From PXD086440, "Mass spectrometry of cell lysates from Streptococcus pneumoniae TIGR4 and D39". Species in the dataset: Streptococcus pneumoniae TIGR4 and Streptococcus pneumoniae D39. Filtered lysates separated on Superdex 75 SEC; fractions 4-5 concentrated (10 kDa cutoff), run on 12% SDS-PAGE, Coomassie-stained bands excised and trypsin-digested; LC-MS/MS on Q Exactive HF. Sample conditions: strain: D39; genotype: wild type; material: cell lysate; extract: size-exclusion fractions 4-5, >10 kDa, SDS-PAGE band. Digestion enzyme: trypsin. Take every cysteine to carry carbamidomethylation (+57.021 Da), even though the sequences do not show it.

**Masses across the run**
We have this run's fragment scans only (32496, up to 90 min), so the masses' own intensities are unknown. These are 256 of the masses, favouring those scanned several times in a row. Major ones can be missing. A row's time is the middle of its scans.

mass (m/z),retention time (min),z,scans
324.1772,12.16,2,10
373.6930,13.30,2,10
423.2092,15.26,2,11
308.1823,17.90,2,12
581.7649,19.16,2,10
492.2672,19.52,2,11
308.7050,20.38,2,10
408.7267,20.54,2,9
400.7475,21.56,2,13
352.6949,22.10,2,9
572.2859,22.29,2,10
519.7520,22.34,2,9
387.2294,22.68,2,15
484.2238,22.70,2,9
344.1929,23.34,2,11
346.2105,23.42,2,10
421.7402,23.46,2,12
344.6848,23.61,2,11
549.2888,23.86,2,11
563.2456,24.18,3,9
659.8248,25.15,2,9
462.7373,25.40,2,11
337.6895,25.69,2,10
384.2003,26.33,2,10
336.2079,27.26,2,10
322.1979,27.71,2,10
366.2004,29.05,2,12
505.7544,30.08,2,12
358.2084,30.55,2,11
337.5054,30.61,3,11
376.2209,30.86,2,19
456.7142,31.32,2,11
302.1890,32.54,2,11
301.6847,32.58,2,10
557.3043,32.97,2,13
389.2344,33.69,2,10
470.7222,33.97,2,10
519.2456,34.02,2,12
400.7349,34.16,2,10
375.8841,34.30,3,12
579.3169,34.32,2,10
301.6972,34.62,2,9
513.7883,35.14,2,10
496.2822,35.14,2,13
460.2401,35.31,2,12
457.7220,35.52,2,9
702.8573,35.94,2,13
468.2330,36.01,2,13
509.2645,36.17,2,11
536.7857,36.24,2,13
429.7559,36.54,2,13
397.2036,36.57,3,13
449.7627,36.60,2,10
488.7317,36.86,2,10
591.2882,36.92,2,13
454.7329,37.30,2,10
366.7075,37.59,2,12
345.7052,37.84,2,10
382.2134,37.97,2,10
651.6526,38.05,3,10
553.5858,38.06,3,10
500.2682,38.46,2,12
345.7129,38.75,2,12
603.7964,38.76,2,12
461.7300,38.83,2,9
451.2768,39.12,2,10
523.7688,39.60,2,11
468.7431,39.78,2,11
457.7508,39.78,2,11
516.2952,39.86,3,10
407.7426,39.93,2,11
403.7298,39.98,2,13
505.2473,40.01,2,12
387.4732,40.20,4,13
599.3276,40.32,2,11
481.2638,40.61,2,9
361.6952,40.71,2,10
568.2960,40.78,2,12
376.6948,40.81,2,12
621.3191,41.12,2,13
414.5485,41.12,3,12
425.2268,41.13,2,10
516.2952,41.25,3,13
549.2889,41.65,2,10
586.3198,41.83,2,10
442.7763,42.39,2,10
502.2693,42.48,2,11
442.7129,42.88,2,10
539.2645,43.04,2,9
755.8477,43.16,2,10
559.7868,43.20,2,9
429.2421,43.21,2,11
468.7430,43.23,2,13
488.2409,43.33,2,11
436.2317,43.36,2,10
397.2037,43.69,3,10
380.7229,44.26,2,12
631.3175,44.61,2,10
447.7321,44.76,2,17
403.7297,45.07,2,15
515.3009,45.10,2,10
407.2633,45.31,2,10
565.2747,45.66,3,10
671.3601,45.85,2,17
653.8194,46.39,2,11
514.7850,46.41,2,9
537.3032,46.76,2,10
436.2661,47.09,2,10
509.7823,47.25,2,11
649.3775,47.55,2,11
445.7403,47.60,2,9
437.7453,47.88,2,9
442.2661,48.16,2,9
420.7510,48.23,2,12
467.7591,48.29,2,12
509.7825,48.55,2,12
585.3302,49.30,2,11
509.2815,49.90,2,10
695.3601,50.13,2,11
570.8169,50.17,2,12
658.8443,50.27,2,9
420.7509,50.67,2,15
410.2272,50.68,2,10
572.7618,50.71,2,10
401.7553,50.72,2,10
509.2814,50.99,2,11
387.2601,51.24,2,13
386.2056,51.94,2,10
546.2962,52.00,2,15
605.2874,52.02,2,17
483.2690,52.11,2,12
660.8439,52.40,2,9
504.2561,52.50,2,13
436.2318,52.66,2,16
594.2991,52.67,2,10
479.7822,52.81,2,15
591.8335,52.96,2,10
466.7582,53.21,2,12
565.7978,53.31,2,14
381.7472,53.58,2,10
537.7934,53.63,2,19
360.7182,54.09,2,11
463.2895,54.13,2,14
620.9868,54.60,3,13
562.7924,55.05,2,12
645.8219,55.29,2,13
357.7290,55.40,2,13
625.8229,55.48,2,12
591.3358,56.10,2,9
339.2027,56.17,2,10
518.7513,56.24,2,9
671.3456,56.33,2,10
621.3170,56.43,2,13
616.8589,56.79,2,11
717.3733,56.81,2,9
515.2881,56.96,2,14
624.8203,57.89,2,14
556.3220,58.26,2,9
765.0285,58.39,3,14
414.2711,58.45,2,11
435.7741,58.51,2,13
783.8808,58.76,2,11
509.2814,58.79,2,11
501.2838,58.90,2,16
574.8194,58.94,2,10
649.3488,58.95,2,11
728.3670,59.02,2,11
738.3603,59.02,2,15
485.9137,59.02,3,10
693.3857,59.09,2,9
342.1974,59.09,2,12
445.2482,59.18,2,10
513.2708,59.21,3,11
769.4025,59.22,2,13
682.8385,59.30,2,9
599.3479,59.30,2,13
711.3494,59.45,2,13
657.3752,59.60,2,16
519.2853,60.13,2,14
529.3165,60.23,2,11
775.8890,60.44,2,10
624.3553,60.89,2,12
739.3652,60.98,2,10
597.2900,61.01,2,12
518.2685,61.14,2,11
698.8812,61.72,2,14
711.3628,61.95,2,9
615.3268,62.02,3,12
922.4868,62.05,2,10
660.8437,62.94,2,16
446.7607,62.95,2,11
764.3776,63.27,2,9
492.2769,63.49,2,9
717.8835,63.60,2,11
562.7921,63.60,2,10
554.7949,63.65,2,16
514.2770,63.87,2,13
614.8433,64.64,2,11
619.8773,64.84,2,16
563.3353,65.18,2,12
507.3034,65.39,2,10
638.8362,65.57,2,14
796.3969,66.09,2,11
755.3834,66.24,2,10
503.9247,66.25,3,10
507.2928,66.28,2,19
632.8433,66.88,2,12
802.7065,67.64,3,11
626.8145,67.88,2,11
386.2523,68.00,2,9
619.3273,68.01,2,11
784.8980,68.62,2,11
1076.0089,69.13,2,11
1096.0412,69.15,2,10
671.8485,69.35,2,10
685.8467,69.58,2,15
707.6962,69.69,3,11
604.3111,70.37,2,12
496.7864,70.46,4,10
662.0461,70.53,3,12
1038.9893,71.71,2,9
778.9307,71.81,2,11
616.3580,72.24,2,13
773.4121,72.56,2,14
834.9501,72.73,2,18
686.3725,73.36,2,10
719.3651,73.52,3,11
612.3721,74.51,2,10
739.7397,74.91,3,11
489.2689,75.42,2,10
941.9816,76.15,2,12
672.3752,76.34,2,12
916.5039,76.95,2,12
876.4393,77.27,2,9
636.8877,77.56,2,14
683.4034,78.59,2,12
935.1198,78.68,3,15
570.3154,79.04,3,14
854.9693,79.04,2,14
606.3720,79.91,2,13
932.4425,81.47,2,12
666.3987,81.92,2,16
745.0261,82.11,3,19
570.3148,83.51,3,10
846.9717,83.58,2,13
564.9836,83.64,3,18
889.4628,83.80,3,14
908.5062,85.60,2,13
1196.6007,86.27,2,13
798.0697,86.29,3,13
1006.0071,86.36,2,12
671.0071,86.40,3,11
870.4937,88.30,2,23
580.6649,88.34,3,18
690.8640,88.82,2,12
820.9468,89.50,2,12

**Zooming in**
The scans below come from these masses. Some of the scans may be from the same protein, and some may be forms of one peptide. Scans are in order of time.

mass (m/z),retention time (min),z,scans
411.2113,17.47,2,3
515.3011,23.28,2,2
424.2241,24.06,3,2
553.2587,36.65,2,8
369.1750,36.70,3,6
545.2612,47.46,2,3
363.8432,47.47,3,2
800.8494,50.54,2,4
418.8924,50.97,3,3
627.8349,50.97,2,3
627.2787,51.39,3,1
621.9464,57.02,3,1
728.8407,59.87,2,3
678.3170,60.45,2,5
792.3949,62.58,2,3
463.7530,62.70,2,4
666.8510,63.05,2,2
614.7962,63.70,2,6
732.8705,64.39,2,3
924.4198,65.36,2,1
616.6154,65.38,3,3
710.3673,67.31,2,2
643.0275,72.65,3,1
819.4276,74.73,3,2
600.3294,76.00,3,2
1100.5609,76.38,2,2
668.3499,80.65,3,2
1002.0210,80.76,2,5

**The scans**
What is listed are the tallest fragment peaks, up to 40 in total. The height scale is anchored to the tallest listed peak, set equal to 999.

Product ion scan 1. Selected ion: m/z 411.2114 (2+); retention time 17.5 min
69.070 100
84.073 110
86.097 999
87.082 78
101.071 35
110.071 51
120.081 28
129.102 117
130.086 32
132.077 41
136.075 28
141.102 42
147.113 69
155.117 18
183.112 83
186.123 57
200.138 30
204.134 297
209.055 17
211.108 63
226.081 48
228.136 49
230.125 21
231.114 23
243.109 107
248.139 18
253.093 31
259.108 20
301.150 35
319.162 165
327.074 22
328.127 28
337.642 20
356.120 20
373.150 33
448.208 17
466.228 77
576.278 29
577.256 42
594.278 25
Interpretation: INQFDGK
Probability correct: 99%
Source protein: UPF0371 protein SPD_0310 (SPD_0310, Q04MC1) (or a close relative)
Annotated peaks:
- L/I immonium, 86.097
- Q immonium, 101.071
- F immonium, 120.081
- y1-H2O, 129.102
- y1-NH3, 130.086
- y1, 147.113
- y2-H2O, 186.123
- a2, 200.138
- y2, 204.134
- b2-NH3, 211.108
- b2, 228.136
- int. NQ, 243.109
- y3-H2O, 301.150
- y3, 319.162
- y4, 466.228
- y5-H2O, 576.278
- y5-NH3, 577.256
- y5, 594.278

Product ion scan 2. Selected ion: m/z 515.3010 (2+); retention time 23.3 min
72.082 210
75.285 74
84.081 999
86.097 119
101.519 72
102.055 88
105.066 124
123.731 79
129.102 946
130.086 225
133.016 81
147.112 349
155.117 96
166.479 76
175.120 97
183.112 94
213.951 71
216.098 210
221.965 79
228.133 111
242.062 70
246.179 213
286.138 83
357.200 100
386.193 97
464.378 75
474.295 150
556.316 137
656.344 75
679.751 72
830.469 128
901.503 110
Interpretation: KAADGIVEVK
Probability correct: 99%
Source protein: Proline--tRNA ligase (proS, Q97SR1)
Annotated peaks:
- V immonium, 72.082
- K-NH3 immonium, 84.081
- L/I immonium, 86.097
- E immonium, 102.055
- y1-H2O, 129.102
- y1-NH3, 130.086
- y1, 147.112
- b2-NH3, 183.112
- y2, 246.179
- y4, 474.295
- b6, 556.316
- y8, 830.469
- y9, 901.503

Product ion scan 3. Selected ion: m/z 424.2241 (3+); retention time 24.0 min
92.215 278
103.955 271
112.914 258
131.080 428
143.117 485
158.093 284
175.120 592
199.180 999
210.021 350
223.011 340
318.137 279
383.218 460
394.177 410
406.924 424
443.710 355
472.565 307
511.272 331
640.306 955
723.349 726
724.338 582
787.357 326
Interpretation: LLSAVM(ox)EQHAR
Probability correct: 99%
Source protein: Proline--tRNA ligase (proS, Q97SR1)
Annotated peaks:
- y1-NH3, 158.093
- y1, 175.120
- a2, 199.180
- y3, 383.218
- y6^2, 394.177
- y7^2, 443.710
- y4, 511.272
- y5, 640.306
- y6-CH4SO, 723.349
- y6, 787.357

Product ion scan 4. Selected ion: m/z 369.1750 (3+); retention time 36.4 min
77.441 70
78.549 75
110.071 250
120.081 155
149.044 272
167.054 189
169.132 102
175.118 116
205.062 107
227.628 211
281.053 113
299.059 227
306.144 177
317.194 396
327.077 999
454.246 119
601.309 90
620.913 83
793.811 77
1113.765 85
Interpretation: M(ox)LEDFHAAR
Probability correct: 99%
Source protein: UPF0371 protein SPD_0310 (SPD_0310, Q04MC1) (or a close relative)
Annotated peaks:
- H immonium, 110.071
- F immonium, 120.081
- y1, 175.118
- y4^2, 227.628
- y3, 317.194
- y4, 454.246
- y5, 601.309

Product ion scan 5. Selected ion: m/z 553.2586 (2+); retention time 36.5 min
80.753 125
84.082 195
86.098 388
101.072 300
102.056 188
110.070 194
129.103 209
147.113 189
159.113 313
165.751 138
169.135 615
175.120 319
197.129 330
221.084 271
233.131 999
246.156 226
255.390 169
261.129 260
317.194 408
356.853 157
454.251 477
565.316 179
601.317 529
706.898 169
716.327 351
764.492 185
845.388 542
Same neutral mass as scan 4, at another charge and at about the same time. Recurring here: that scan's y1, y3, y4 and y5.
Interpretation: M(ox)LEDFHAAR
Probability correct: 99%
Source protein: UPF0371 protein SPD_0310 (SPD_0310, Q04MC1) (or a close relative)
Annotated peaks:
- L/I immonium, 86.098
- E immonium, 102.056
- H immonium, 110.070
- y1, 175.120
- b2-CH4SO, 197.129
- a2, 233.131
- y2, 246.156
- b2, 261.129
- y3, 317.194
- y4, 454.251
- y5, 601.317
- y7, 845.388

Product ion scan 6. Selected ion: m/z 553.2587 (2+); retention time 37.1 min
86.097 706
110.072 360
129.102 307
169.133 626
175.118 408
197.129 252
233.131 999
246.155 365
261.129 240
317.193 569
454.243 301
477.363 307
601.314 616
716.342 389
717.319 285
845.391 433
Same precursor as scan 5. The peaks in common include that scan's b2, y1, y2, y3, y4, y5 and y7.
Interpretation: M(ox)LEDFHAAR
Probability correct: 99%
Source protein: UPF0371 protein SPD_0310 (SPD_0310, Q04MC1) (or a close relative)
Annotated peaks:
- L/I immonium, 86.097
- H immonium, 110.072
- y1, 175.118
- b2-CH4SO, 197.129
- a2, 233.131
- y2, 246.155
- b2, 261.129
- y3, 317.193
- y4, 454.243
- y5, 601.314
- y6, 716.342
- y7, 845.391

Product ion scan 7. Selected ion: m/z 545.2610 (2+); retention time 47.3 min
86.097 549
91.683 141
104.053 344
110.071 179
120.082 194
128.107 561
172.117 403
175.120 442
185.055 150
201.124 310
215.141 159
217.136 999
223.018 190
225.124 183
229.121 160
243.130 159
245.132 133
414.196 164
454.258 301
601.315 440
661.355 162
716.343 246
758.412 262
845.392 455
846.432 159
Against scan 5, this peptide measures about 16.00 Da lighter. Shared peaks include scan 5's y1, y4, y5 and y7. Moved by the same mass: that scan's b2 to 245.132.
Interpretation: MLEDFHAAR
Probability correct: 99%
Source protein: UPF0371 protein SPD_0310 (SPD_0310, Q04MC1) (or a close relative)
Annotated peaks:
- L/I immonium, 86.097
- M immonium, 104.053
- H immonium, 110.071
- F immonium, 120.082
- y1, 175.120
- a2, 217.136
- b2, 245.132
- y7-H2O^2, 414.196
- y4, 454.258
- y5, 601.315
- y6, 716.343
- y7, 845.392

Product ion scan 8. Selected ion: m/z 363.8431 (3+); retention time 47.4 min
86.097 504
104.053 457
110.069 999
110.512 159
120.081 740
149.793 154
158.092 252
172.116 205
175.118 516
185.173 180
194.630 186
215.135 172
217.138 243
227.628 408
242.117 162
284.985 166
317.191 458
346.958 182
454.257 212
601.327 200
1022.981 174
The same neutral mass as scan 7, in a different charge state and at about the same time. Recurring here: that scan's y1, y4 and y5.
Interpretation: MLEDFHAAR
Probability correct: 99%
Source protein: UPF0371 protein SPD_0310 (SPD_0310, Q04MC1) (or a close relative)
Annotated peaks:
- L/I immonium, 86.097
- M immonium, 104.053
- H immonium, 110.069
- F immonium, 120.081
- y1-NH3, 158.092
- y1, 175.118
- a2, 217.138
- y4^2, 227.628
- y3, 317.191
- y4, 454.257
- y5, 601.327

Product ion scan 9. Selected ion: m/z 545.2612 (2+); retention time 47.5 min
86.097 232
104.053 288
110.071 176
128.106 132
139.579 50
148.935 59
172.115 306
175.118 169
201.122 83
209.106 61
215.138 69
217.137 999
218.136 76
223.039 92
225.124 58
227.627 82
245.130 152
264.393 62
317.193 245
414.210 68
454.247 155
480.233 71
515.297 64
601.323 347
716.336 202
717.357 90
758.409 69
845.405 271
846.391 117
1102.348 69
The same neutral mass as scan 8, in a different charge state and at about the same time. Shared peaks include scan 8's y1, y3, y4, y4^2 and y5.
Interpretation: MLEDFHAAR
Probability correct: 99%
Source protein: UPF0371 protein SPD_0310 (SPD_0310, Q04MC1) (or a close relative)
Annotated peaks:
- L/I immonium, 86.097
- M immonium, 104.053
- H immonium, 110.071
- y1, 175.118
- a2, 217.137
- y4^2, 227.627
- b2, 245.130
- y3, 317.193
- y4, 454.247
- y5, 601.323
- y6, 716.336
- y7, 845.405

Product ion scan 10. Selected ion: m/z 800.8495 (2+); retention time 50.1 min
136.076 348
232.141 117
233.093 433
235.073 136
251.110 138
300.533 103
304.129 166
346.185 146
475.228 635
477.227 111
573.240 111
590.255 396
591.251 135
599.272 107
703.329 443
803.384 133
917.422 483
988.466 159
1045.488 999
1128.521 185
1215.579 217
Interpretation: YSASM(ox)GADVLDENGR
Probability correct: 99%
Source protein: Proline--tRNA ligase (proS, Q97SR1)
Annotated peaks:
- Y immonium, 136.076
- y2, 232.141
- b2-H2O, 233.093
- int. SM(ox), 235.073
- b3-H2O, 304.129
- y3, 346.185
- y4, 475.228
- y5, 590.255
- y6, 703.329
- y8, 917.422
- y9, 988.466
- y10, 1045.488
- y11-CH4SO, 1128.521

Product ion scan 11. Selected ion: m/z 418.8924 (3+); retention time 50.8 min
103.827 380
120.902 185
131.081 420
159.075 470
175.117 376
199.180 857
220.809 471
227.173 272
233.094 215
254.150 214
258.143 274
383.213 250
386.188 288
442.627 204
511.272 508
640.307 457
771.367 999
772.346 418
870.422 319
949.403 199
Against scan 3, the neutral mass is about 16.00 Da lighter. The peaks in common include scan 3's y1, y3, y4 and y5. Shifted by that mass, divided by the ion's charge: that scan's y6 to 771.367, y6^2 to 386.188.
Interpretation: LLSAVMEQHAR
Probability correct: 99%
Source protein: Proline--tRNA ligase (proS, Q97SR1)
Annotated peaks:
- int. SA-CO, 131.081
- int. SA, 159.075
- y1, 175.117
- a2, 199.180
- b2, 227.173
- int. SAV, 258.143
- y3, 383.213
- y6^2, 386.188
- y4, 511.272
- y5, 640.307
- y6, 771.367
- y7, 870.422

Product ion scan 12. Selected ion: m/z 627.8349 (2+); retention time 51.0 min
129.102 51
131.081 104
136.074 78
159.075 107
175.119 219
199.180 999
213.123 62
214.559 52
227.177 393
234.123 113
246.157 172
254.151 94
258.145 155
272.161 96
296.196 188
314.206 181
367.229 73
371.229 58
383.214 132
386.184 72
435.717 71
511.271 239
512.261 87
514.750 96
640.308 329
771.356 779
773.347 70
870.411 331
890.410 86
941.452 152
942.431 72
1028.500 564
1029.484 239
Same neutral mass as scan 11, in a different charge state and at about the same time. The peaks in common include that scan's b2, y1, y3, y4, y5, y6, y6^2 and y7.
Interpretation: LLSAVMEQHAR
Probability correct: 99%
Source protein: Proline--tRNA ligase (proS, Q97SR1)
Annotated peaks:
- int. SA-CO, 131.081
- int. SA, 159.075
- y1, 175.119
- a2, 199.180
- b2, 227.177
- y2, 246.157
- int. LSA-H2O, 254.151
- int. SAV, 258.145
- int. LSA, 272.161
- b3-H2O, 296.196
- b3, 314.206
- b4-H2O, 367.229
- int. LSAV, 371.229
- y3, 383.214
- y6^2, 386.184
- y7^2, 435.717
- y4, 511.271
- y9^2, 514.750
- y5, 640.308
- y6, 771.356
- y7, 870.411
- y8, 941.452
- y9, 1028.500

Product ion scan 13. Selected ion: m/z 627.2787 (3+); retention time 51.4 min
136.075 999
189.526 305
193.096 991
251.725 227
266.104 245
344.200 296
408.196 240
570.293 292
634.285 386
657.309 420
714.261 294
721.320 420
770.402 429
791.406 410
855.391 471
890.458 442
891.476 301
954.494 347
Interpretation: GYPTDM(ox)DHIISPEGM(ox)GK
Probability correct: 60%
Source protein: UPF0371 protein SPD_0310 (SPD_0310, Q04MC1) (or a close relative), if the peptide is right
Annotated peaks:
- Y immonium, 136.075
- a2, 193.096
- y4, 408.196
- y6-CH4SO, 570.293
- y6, 634.285
- y7, 721.320
- y8-CH4SO, 770.402

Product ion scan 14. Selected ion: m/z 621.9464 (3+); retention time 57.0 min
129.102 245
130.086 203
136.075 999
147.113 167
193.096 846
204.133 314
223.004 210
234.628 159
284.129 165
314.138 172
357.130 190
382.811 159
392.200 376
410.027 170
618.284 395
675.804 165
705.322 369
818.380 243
Interpretation: GYPTDM(ox)DHIISPEGMGK
Probability correct: 90%
Source protein: UPF0371 protein SPD_0310 (SPD_0310, Q04MC1) (or a close relative)
Annotated peaks:
- y1-H2O, 129.102
- y1-NH3, 130.086
- Y immonium, 136.075
- y1, 147.113
- a2, 193.096
- y2, 204.133
- y4, 392.200
- y6, 618.284
- y7, 705.322

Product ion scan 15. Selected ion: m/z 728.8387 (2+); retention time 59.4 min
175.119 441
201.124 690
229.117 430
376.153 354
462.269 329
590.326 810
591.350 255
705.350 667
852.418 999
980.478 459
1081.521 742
Interpretation: DLM(ox)TQFDQSSLR
Probability correct: 99%
Source protein: Biotin carboxyl carrier protein of acetyl-CoA carboxylase (accB, A0A0H2ZN18)
Annotated peaks:
- y1, 175.119
- a2, 201.124
- b2, 229.117
- b3, 376.153
- y4, 462.269
- y5, 590.326
- y6, 705.350
- y7, 852.418
- y8, 980.478
- y9, 1081.521

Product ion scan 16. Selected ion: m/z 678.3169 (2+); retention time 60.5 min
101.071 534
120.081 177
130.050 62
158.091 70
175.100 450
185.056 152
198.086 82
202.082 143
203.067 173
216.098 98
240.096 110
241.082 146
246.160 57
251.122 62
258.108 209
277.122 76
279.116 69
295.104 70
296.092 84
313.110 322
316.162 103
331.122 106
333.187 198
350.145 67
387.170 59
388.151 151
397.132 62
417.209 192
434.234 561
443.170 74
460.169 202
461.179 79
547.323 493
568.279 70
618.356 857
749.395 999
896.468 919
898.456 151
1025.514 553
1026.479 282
Interpretation: DSQEFMAITSAR
Probability correct: 99%
Source protein: Proline--tRNA ligase (proS, Q97SR1)
Annotated peaks:
- Q immonium, 101.071
- F immonium, 120.081
- y1-NH3, 158.091
- b2-H2O, 185.056
- int. SQ-H2O, 198.086
- b2, 203.067
- int. SQ, 216.098
- int. QE-H2O, 240.096
- y2, 246.160
- int. FM-CO, 251.122
- int. QE, 258.108
- int. FM, 279.116
- b3-H2O, 313.110
- y3-NH3, 316.162
- b3, 331.122
- y3, 333.187
- y4-NH3, 417.209
- y4, 434.234
- b4, 460.169
- y5, 547.323
- y10-H2O^2, 568.279
- y6, 618.356
- y7, 749.395
- y8, 896.468
- y9, 1025.514

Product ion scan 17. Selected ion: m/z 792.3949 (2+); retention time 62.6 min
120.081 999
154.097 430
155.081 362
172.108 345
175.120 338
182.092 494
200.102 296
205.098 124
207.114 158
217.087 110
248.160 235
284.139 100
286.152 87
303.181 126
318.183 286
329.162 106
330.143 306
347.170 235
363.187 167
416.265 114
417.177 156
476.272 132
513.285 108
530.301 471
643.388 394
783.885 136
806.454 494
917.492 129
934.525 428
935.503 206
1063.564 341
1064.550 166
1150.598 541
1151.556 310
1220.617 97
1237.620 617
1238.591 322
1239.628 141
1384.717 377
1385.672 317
Interpretation: QAFSSEQYLNLQR
Probability correct: 99%
Source protein: UPF0371 protein SPD_0310 (SPD_0310, Q04MC1) (or a close relative)
Annotated peaks:
- F immonium, 120.081
- a2, 172.108
- y1, 175.120
- b2-H2O, 182.092
- b2, 200.102
- y2-NH3, 286.152
- y2, 303.181
- b3-H2O, 329.162
- b3-NH3, 330.143
- b3, 347.170
- y3, 416.265
- b4-NH3, 417.177
- y4-NH3, 513.285
- y4, 530.301
- y5, 643.388
- parent-NH3^2, 783.885
- y6, 806.454
- y7-NH3, 917.492
- y7, 934.525
- y8, 1063.564
- y9, 1150.598
- y10, 1237.620

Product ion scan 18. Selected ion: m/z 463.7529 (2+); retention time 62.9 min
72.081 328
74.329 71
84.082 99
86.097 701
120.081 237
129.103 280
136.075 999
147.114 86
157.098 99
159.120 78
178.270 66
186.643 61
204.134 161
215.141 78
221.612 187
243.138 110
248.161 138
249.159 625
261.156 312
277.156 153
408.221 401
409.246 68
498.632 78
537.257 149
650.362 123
Interpretation: LYLEFGGK
Probability correct: 99%
Source protein: UPF0371 protein SPD_0310 (SPD_0310, Q04MC1) (or a close relative)
Annotated peaks:
- K-NH3 immonium, 84.082
- L/I immonium, 86.097
- F immonium, 120.081
- y1-H2O, 129.103
- Y immonium, 136.075
- y1, 147.114
- y2, 204.134
- a2, 249.159
- y3, 261.156
- b2, 277.156
- y4, 408.221
- y5, 537.257
- y6, 650.362

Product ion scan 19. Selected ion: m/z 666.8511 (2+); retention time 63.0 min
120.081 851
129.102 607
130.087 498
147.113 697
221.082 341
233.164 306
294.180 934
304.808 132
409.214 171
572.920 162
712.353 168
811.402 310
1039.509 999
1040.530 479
Interpretation: RYYQTVLDFK
Probability correct: 99%
Source protein: UPF0371 protein SPD_0310 (SPD_0310, Q04MC1) (or a close relative)
Annotated peaks:
- F immonium, 120.081
- y1-H2O, 129.102
- y1-NH3, 130.087
- y1, 147.113
- y2, 294.180
- y3, 409.214
- b5, 712.353
- b6, 811.402
- b8, 1039.509

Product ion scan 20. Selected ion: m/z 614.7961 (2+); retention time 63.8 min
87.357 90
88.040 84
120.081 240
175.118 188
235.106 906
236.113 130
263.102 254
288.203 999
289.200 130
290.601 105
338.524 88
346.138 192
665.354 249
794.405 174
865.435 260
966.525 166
Interpretation: DFTAEYVDIR
Probability correct: 99%
Source protein: Proline--tRNA ligase (proS, Q97SR1)
Annotated peaks:
- a1, 88.040
- F immonium, 120.081
- y1, 175.118
- a2, 235.106
- a2 13C, 236.113
- b2, 263.102
- y2, 288.203
- b3-H2O, 346.138
- y5, 665.354
- y6, 794.405
- y7, 865.435

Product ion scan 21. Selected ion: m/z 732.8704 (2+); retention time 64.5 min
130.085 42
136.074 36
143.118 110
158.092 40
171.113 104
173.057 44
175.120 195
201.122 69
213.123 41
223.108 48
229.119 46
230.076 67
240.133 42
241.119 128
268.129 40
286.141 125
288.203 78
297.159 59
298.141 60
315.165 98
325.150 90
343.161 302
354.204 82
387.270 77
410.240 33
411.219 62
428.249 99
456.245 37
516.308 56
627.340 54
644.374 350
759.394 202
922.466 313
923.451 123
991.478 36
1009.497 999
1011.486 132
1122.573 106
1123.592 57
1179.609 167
Interpretation: GDLGISYDQEVLR
Probability correct: 99%
Source protein: UPF0371 protein SPD_0310 (SPD_0310, Q04MC1) (or a close relative)
Annotated peaks:
- Y immonium, 136.074
- int. LG-CO, 143.118
- y1-NH3, 158.092
- int. LG, 171.113
- b2, 173.057
- y1, 175.120
- int. IS, 201.122
- int. DL, 229.119
- b3-H2O, 268.129
- b3, 286.141
- y2, 288.203
- a4, 315.165
- b4-H2O, 325.150
- b4, 343.161
- y3, 387.270
- a5, 428.249
- b5, 456.245
- y4, 516.308
- y5-NH3, 627.340
- y5, 644.374
- y6, 759.394
- y7, 922.466
- y8-H2O, 991.478
- y8, 1009.497
- y9, 1122.573
- y10, 1179.609

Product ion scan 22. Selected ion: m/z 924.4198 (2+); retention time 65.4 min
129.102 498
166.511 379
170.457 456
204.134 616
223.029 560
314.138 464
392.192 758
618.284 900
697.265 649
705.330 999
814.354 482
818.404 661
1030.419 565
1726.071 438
Against scan 14, this peptide measures about 15.99 Da lighter. Shared peaks include scan 14's y2, y4, y6 and y7.
Interpretation: GYPTDMDHIISPEGMGK
Probability correct: 90%
Source protein: UPF0371 protein SPD_0310 (SPD_0310, Q04MC1) (or a close relative)
Annotated peaks:
- y1-H2O, 129.102
- y2, 204.134
- y4, 392.192
- y6, 618.284
- y7, 705.330
- y15^2, 814.354
- y8, 818.404
- b9, 1030.419

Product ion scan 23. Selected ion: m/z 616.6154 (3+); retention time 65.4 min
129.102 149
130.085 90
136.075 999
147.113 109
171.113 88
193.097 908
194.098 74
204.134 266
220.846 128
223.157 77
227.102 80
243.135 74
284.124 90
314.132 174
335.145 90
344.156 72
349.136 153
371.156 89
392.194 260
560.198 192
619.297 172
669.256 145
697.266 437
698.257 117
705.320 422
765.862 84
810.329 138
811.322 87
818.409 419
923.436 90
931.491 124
The same neutral mass as scan 22, in a different charge state and at about the same time. Recurring here: that scan's y2, y4, y7 and y8.
Interpretation: GYPTDMDHIISPEGMGK
Probability correct: 90%
Source protein: UPF0371 protein SPD_0310 (SPD_0310, Q04MC1) (or a close relative)
Annotated peaks:
- y1-H2O, 129.102
- y1-NH3, 130.085
- Y immonium, 136.075
- y1, 147.113
- a2, 193.097
- y2, 204.134
- int. PE, 227.102
- int. PEG, 284.124
- int. PTD, 314.132
- y7-H2O^2, 344.156
- int. SPEG, 371.156
- y4, 392.194
- int. PTDMD, 560.198
- y7, 705.320
- y8, 818.409
- y9, 931.491

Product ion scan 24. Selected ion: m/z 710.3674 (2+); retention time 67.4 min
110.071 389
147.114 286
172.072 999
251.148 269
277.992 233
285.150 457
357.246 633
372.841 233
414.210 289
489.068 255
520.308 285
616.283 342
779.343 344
Interpretation: NGIDSYLHYPIK
Probability correct: 90%
Source protein: UPF0371 protein SPD_0310 (SPD_0310, Q04MC1) (or a close relative)
Annotated peaks:
- H immonium, 110.071
- y1, 147.114
- b2, 172.072
- int. LH, 251.148
- b3, 285.150
- y3, 357.246
- int. YLH, 414.210
- y4, 520.308

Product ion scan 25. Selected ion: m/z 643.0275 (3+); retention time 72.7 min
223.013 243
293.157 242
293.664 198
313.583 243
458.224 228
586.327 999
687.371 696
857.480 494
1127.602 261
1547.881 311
Interpretation: KIELLMNDLGITPADRK
Probability correct: 90%
Source protein: UPF0371 protein SPD_0310 (SPD_0310, Q04MC1) (or a close relative)
Annotated peaks:
- y5^2, 293.664
- y5, 586.327
- y6, 687.371
- y8, 857.480
- b10, 1127.602

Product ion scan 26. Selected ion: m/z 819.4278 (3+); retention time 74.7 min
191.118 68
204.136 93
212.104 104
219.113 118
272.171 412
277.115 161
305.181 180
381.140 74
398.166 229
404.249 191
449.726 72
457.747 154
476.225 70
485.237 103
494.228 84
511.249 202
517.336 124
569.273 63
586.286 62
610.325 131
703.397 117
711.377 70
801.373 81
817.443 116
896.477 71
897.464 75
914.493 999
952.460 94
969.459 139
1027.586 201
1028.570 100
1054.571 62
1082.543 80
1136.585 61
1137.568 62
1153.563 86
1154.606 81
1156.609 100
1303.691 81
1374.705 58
Interpretation: QKAEETGGPALAFELPNGEIVTGK
Probability correct: 99%
Source protein: UPF0371 protein SPD_0310 (SPD_0310, Q04MC1)
Annotated peaks:
- int. AF-CO, 191.118
- y2, 204.136
- int. PN, 212.104
- int. AF, 219.113
- y3, 305.181
- int. PNGE, 398.166
- y4, 404.249
- b9^2, 449.726
- y9^2, 457.747
- b10-H2O^2, 476.225
- b10^2, 485.237
- int. PNGEI, 511.249
- y5, 517.336
- b5, 586.286
- y7, 703.397
- b8, 801.373
- y8, 817.443
- y9-H2O, 896.477
- y9-NH3, 897.464
- y9, 914.493
- b10, 969.459
- y10, 1027.586
- b11, 1082.543
- b12, 1153.563
- y11, 1156.609
- y12, 1303.691
- y13, 1374.705

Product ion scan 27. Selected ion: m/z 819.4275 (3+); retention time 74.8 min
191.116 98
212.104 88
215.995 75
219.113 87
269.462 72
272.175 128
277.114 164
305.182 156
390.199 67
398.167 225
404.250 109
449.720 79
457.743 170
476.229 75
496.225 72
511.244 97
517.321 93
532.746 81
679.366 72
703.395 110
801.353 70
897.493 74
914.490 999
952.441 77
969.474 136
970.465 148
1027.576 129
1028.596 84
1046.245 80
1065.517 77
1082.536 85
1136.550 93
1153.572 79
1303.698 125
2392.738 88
Same precursor as scan 26 and at about the same time. Recurring here: that scan's b12, y3, y4, y7, y9, y9^2, y10 and y12.
Interpretation: QKAEETGGPALAFELPNGEIVTGK
Probability correct: 90%
Source protein: UPF0371 protein SPD_0310 (SPD_0310, Q04MC1)
Annotated peaks:
- int. AF-CO, 191.116
- int. PN, 212.104
- int. AF, 219.113
- y3, 305.182
- int. FEL, 390.199
- int. PNGE, 398.167
- y4, 404.250
- b9^2, 449.720
- y9^2, 457.743
- b10-H2O^2, 476.229
- y13-NH3^2, 679.366
- y7, 703.395
- y9, 914.490
- b10-NH3, 952.441
- b10, 969.474
- b19^2, 970.465
- y10, 1027.576
- b11-NH3, 1065.517
- b11, 1082.536
- b12-NH3, 1136.550
- b12, 1153.572
- y12, 1303.698

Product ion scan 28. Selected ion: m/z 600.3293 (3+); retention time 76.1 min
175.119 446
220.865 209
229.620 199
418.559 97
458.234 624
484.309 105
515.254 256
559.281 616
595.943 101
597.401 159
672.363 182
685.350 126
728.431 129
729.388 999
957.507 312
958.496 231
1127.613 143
Relative to scan 25, this peptide measures about 128.09 Da lighter. Shared peaks include scan 25's b10. Moved by the same mass, divided by the ion's charge: scan 25's y5 to 458.234 (y4 here), y5^2 to 229.620 (y4^2 here), y6 to 559.281 (y5 here), y8 to 729.388 (y7 here).
Interpretation: KIELLMNDLGITPADR
Probability correct: 99%
Source protein: UPF0371 protein SPD_0310 (SPD_0310, Q04MC1) (or a close relative)
Annotated peaks:
- y1, 175.119
- y4^2, 229.620
- y4, 458.234
- b4, 484.309
- y5, 559.281
- b5, 597.401
- y6, 672.363
- b6, 728.431
- y7, 729.388
- b8, 957.507
- b10, 1127.613

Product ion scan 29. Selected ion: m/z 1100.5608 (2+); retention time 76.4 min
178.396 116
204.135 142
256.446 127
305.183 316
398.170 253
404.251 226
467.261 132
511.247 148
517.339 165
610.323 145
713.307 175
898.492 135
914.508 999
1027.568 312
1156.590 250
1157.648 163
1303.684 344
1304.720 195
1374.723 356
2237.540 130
Against scan 27, this peptide measures about 256.15 Da lighter. Recurring here: that scan's y3, y4, y9, y10 and y12. Shifted by that mass: scan 27's b10 to 713.307 (b8 here).
Interpretation: AEETGGPALAFELPNGEIVTGK
Probability correct: 90%
Source protein: UPF0371 protein SPD_0310 (SPD_0310, Q04MC1)
Annotated peaks:
- y2, 204.135
- y3, 305.183
- int. PNGE, 398.170
- y4, 404.251
- y5, 517.339
- int. PNGEIV, 610.323
- b8, 713.307
- y9, 914.508
- y10, 1027.568
- y12, 1303.684
- y13, 1374.723

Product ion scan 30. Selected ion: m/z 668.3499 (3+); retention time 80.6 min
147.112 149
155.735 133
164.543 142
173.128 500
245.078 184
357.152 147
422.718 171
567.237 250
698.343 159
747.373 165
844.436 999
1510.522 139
Interpretation: SIDEVAAFLNVPEEQTIK
Probability correct: 60%
Source protein: Proline--tRNA ligase (proS, Q97SR1), if the peptide is right
Annotated peaks:
- y1, 147.112
- a2, 173.128
- int. DE, 245.078
- y7^2, 422.718
- y6, 747.373
- y7, 844.436

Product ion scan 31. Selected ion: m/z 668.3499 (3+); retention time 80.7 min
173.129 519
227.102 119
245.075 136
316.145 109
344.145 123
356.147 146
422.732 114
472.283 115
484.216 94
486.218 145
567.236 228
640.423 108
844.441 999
Interpretation: SIDEVAAFLNVPEEQTIK
Probability correct: 60%
Source protein: Proline--tRNA ligase (proS, Q97SR1), if the peptide is right
Annotated peaks:
- a2, 173.129
- int. PE, 227.102
- int. DE, 245.075
- b3, 316.145
- int. DEV, 344.145
- int. PEE, 356.147
- y7^2, 422.732
- y4-NH3, 472.283
- y7, 844.441

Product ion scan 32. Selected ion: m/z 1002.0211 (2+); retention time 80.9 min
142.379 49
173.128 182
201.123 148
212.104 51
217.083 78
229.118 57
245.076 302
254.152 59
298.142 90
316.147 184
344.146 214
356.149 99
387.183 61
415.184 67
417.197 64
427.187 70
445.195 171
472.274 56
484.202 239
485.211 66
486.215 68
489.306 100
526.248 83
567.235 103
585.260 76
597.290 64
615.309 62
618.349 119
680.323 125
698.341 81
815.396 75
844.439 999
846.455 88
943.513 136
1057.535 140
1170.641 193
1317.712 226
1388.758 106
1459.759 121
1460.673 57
Interpretation: SIDEVAAFLNVPEEQTIK
Probability correct: 99%
Source protein: Proline--tRNA ligase (proS, Q97SR1)
Annotated peaks:
- a2, 173.128
- b2, 201.123
- int. DE-CO, 217.083
- int. ID, 229.118
- int. DE, 245.076
- b3-H2O, 298.142
- b3, 316.147
- int. DEV, 344.146
- int. PEE, 356.149
- int. DEVA, 415.184
- a4, 417.197
- b4-H2O, 427.187
- b4, 445.195
- y4-NH3, 472.274
- int. PEEQ, 484.202
- y4, 489.306
- b5-H2O, 526.248
- b6-H2O, 597.290
- b6, 615.309
- y5, 618.349
- int. PEEQTI, 698.341
- b8-H2O, 815.396
- y7, 844.439
- y8, 943.513
- y9, 1057.535
- y10, 1170.641
- y11, 1317.712
- y12, 1388.758
- y13, 1459.759

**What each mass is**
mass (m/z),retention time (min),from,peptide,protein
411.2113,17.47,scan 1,INQFDGK,SPD_0310 (or a close relative)
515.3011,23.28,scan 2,KAADGIVEVK,proS
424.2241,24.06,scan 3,LLSAVM(ox)EQHAR,proS
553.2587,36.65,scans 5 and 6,M(ox)LEDFHAAR,SPD_0310 (or a close relative)
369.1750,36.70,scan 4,M(ox)LEDFHAAR,SPD_0310 (or a close relative)
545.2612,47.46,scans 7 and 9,MLEDFHAAR,SPD_0310 (or a close relative)
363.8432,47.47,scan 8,MLEDFHAAR,SPD_0310 (or a close relative)
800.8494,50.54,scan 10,YSASM(ox)GADVLDENGR,proS
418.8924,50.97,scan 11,LLSAVMEQHAR,proS
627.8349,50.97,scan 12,LLSAVMEQHAR,proS
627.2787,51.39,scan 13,GYPTDM(ox)DHIISPEGM(ox)GK (uncertain),"SPD_0310 (or a close relative), if the peptide is right"
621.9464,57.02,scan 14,GYPTDM(ox)DHIISPEGMGK,SPD_0310 (or a close relative)
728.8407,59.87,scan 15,DLM(ox)TQFDQSSLR,accB
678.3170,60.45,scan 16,DSQEFMAITSAR,proS
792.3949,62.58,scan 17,QAFSSEQYLNLQR,SPD_0310 (or a close relative)
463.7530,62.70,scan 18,LYLEFGGK,SPD_0310 (or a close relative)
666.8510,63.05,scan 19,RYYQTVLDFK,SPD_0310 (or a close relative)
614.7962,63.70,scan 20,DFTAEYVDIR,proS
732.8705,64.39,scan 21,GDLGISYDQEVLR,SPD_0310 (or a close relative)
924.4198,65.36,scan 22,GYPTDMDHIISPEGMGK,SPD_0310 (or a close relative)
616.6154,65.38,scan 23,GYPTDMDHIISPEGMGK,SPD_0310 (or a close relative)
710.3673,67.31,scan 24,NGIDSYLHYPIK,SPD_0310 (or a close relative)
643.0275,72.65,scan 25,KIELLMNDLGITPADRK,SPD_0310 (or a close relative)
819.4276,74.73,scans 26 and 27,QKAEETGGPALAFELPNGEIVTGK,SPD_0310
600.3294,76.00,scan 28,KIELLMNDLGITPADR,SPD_0310 (or a close relative)
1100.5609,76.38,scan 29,AEETGGPALAFELPNGEIVTGK,SPD_0310
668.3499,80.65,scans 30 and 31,SIDEVAAFLNVPEEQTIK (uncertain),"proS, if the peptide is right"
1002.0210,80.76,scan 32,SIDEVAAFLNVPEEQTIK,proS

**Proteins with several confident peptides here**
- Scans 1, 4, 5, 6, 7, 8, 9, 14, 17, 18, 19, 21, 22, 23, 24, 25, 26, 27, 28 and 29: 12 peptides of UPF0371 protein SPD_0310 (SPD_0310, Q04MC1). These scans cover residues 4-16, 23-46, 85-97, 133-161, 307-316, 327-343 and 350-373 of its 494 residues. 10 of the peptides could also come from a close relative. Scan 13 may belong here too.
- Scans 2, 3, 10, 11, 12, 16, 20 and 32: 6 peptides of Proline--tRNA ligase (proS, Q97SR1). These scans cover residues 206-217, 300-317, 413-422, 455-469, 485-495 and 583-592 of its 617 residues. Scans 30 and 31 may belong here too.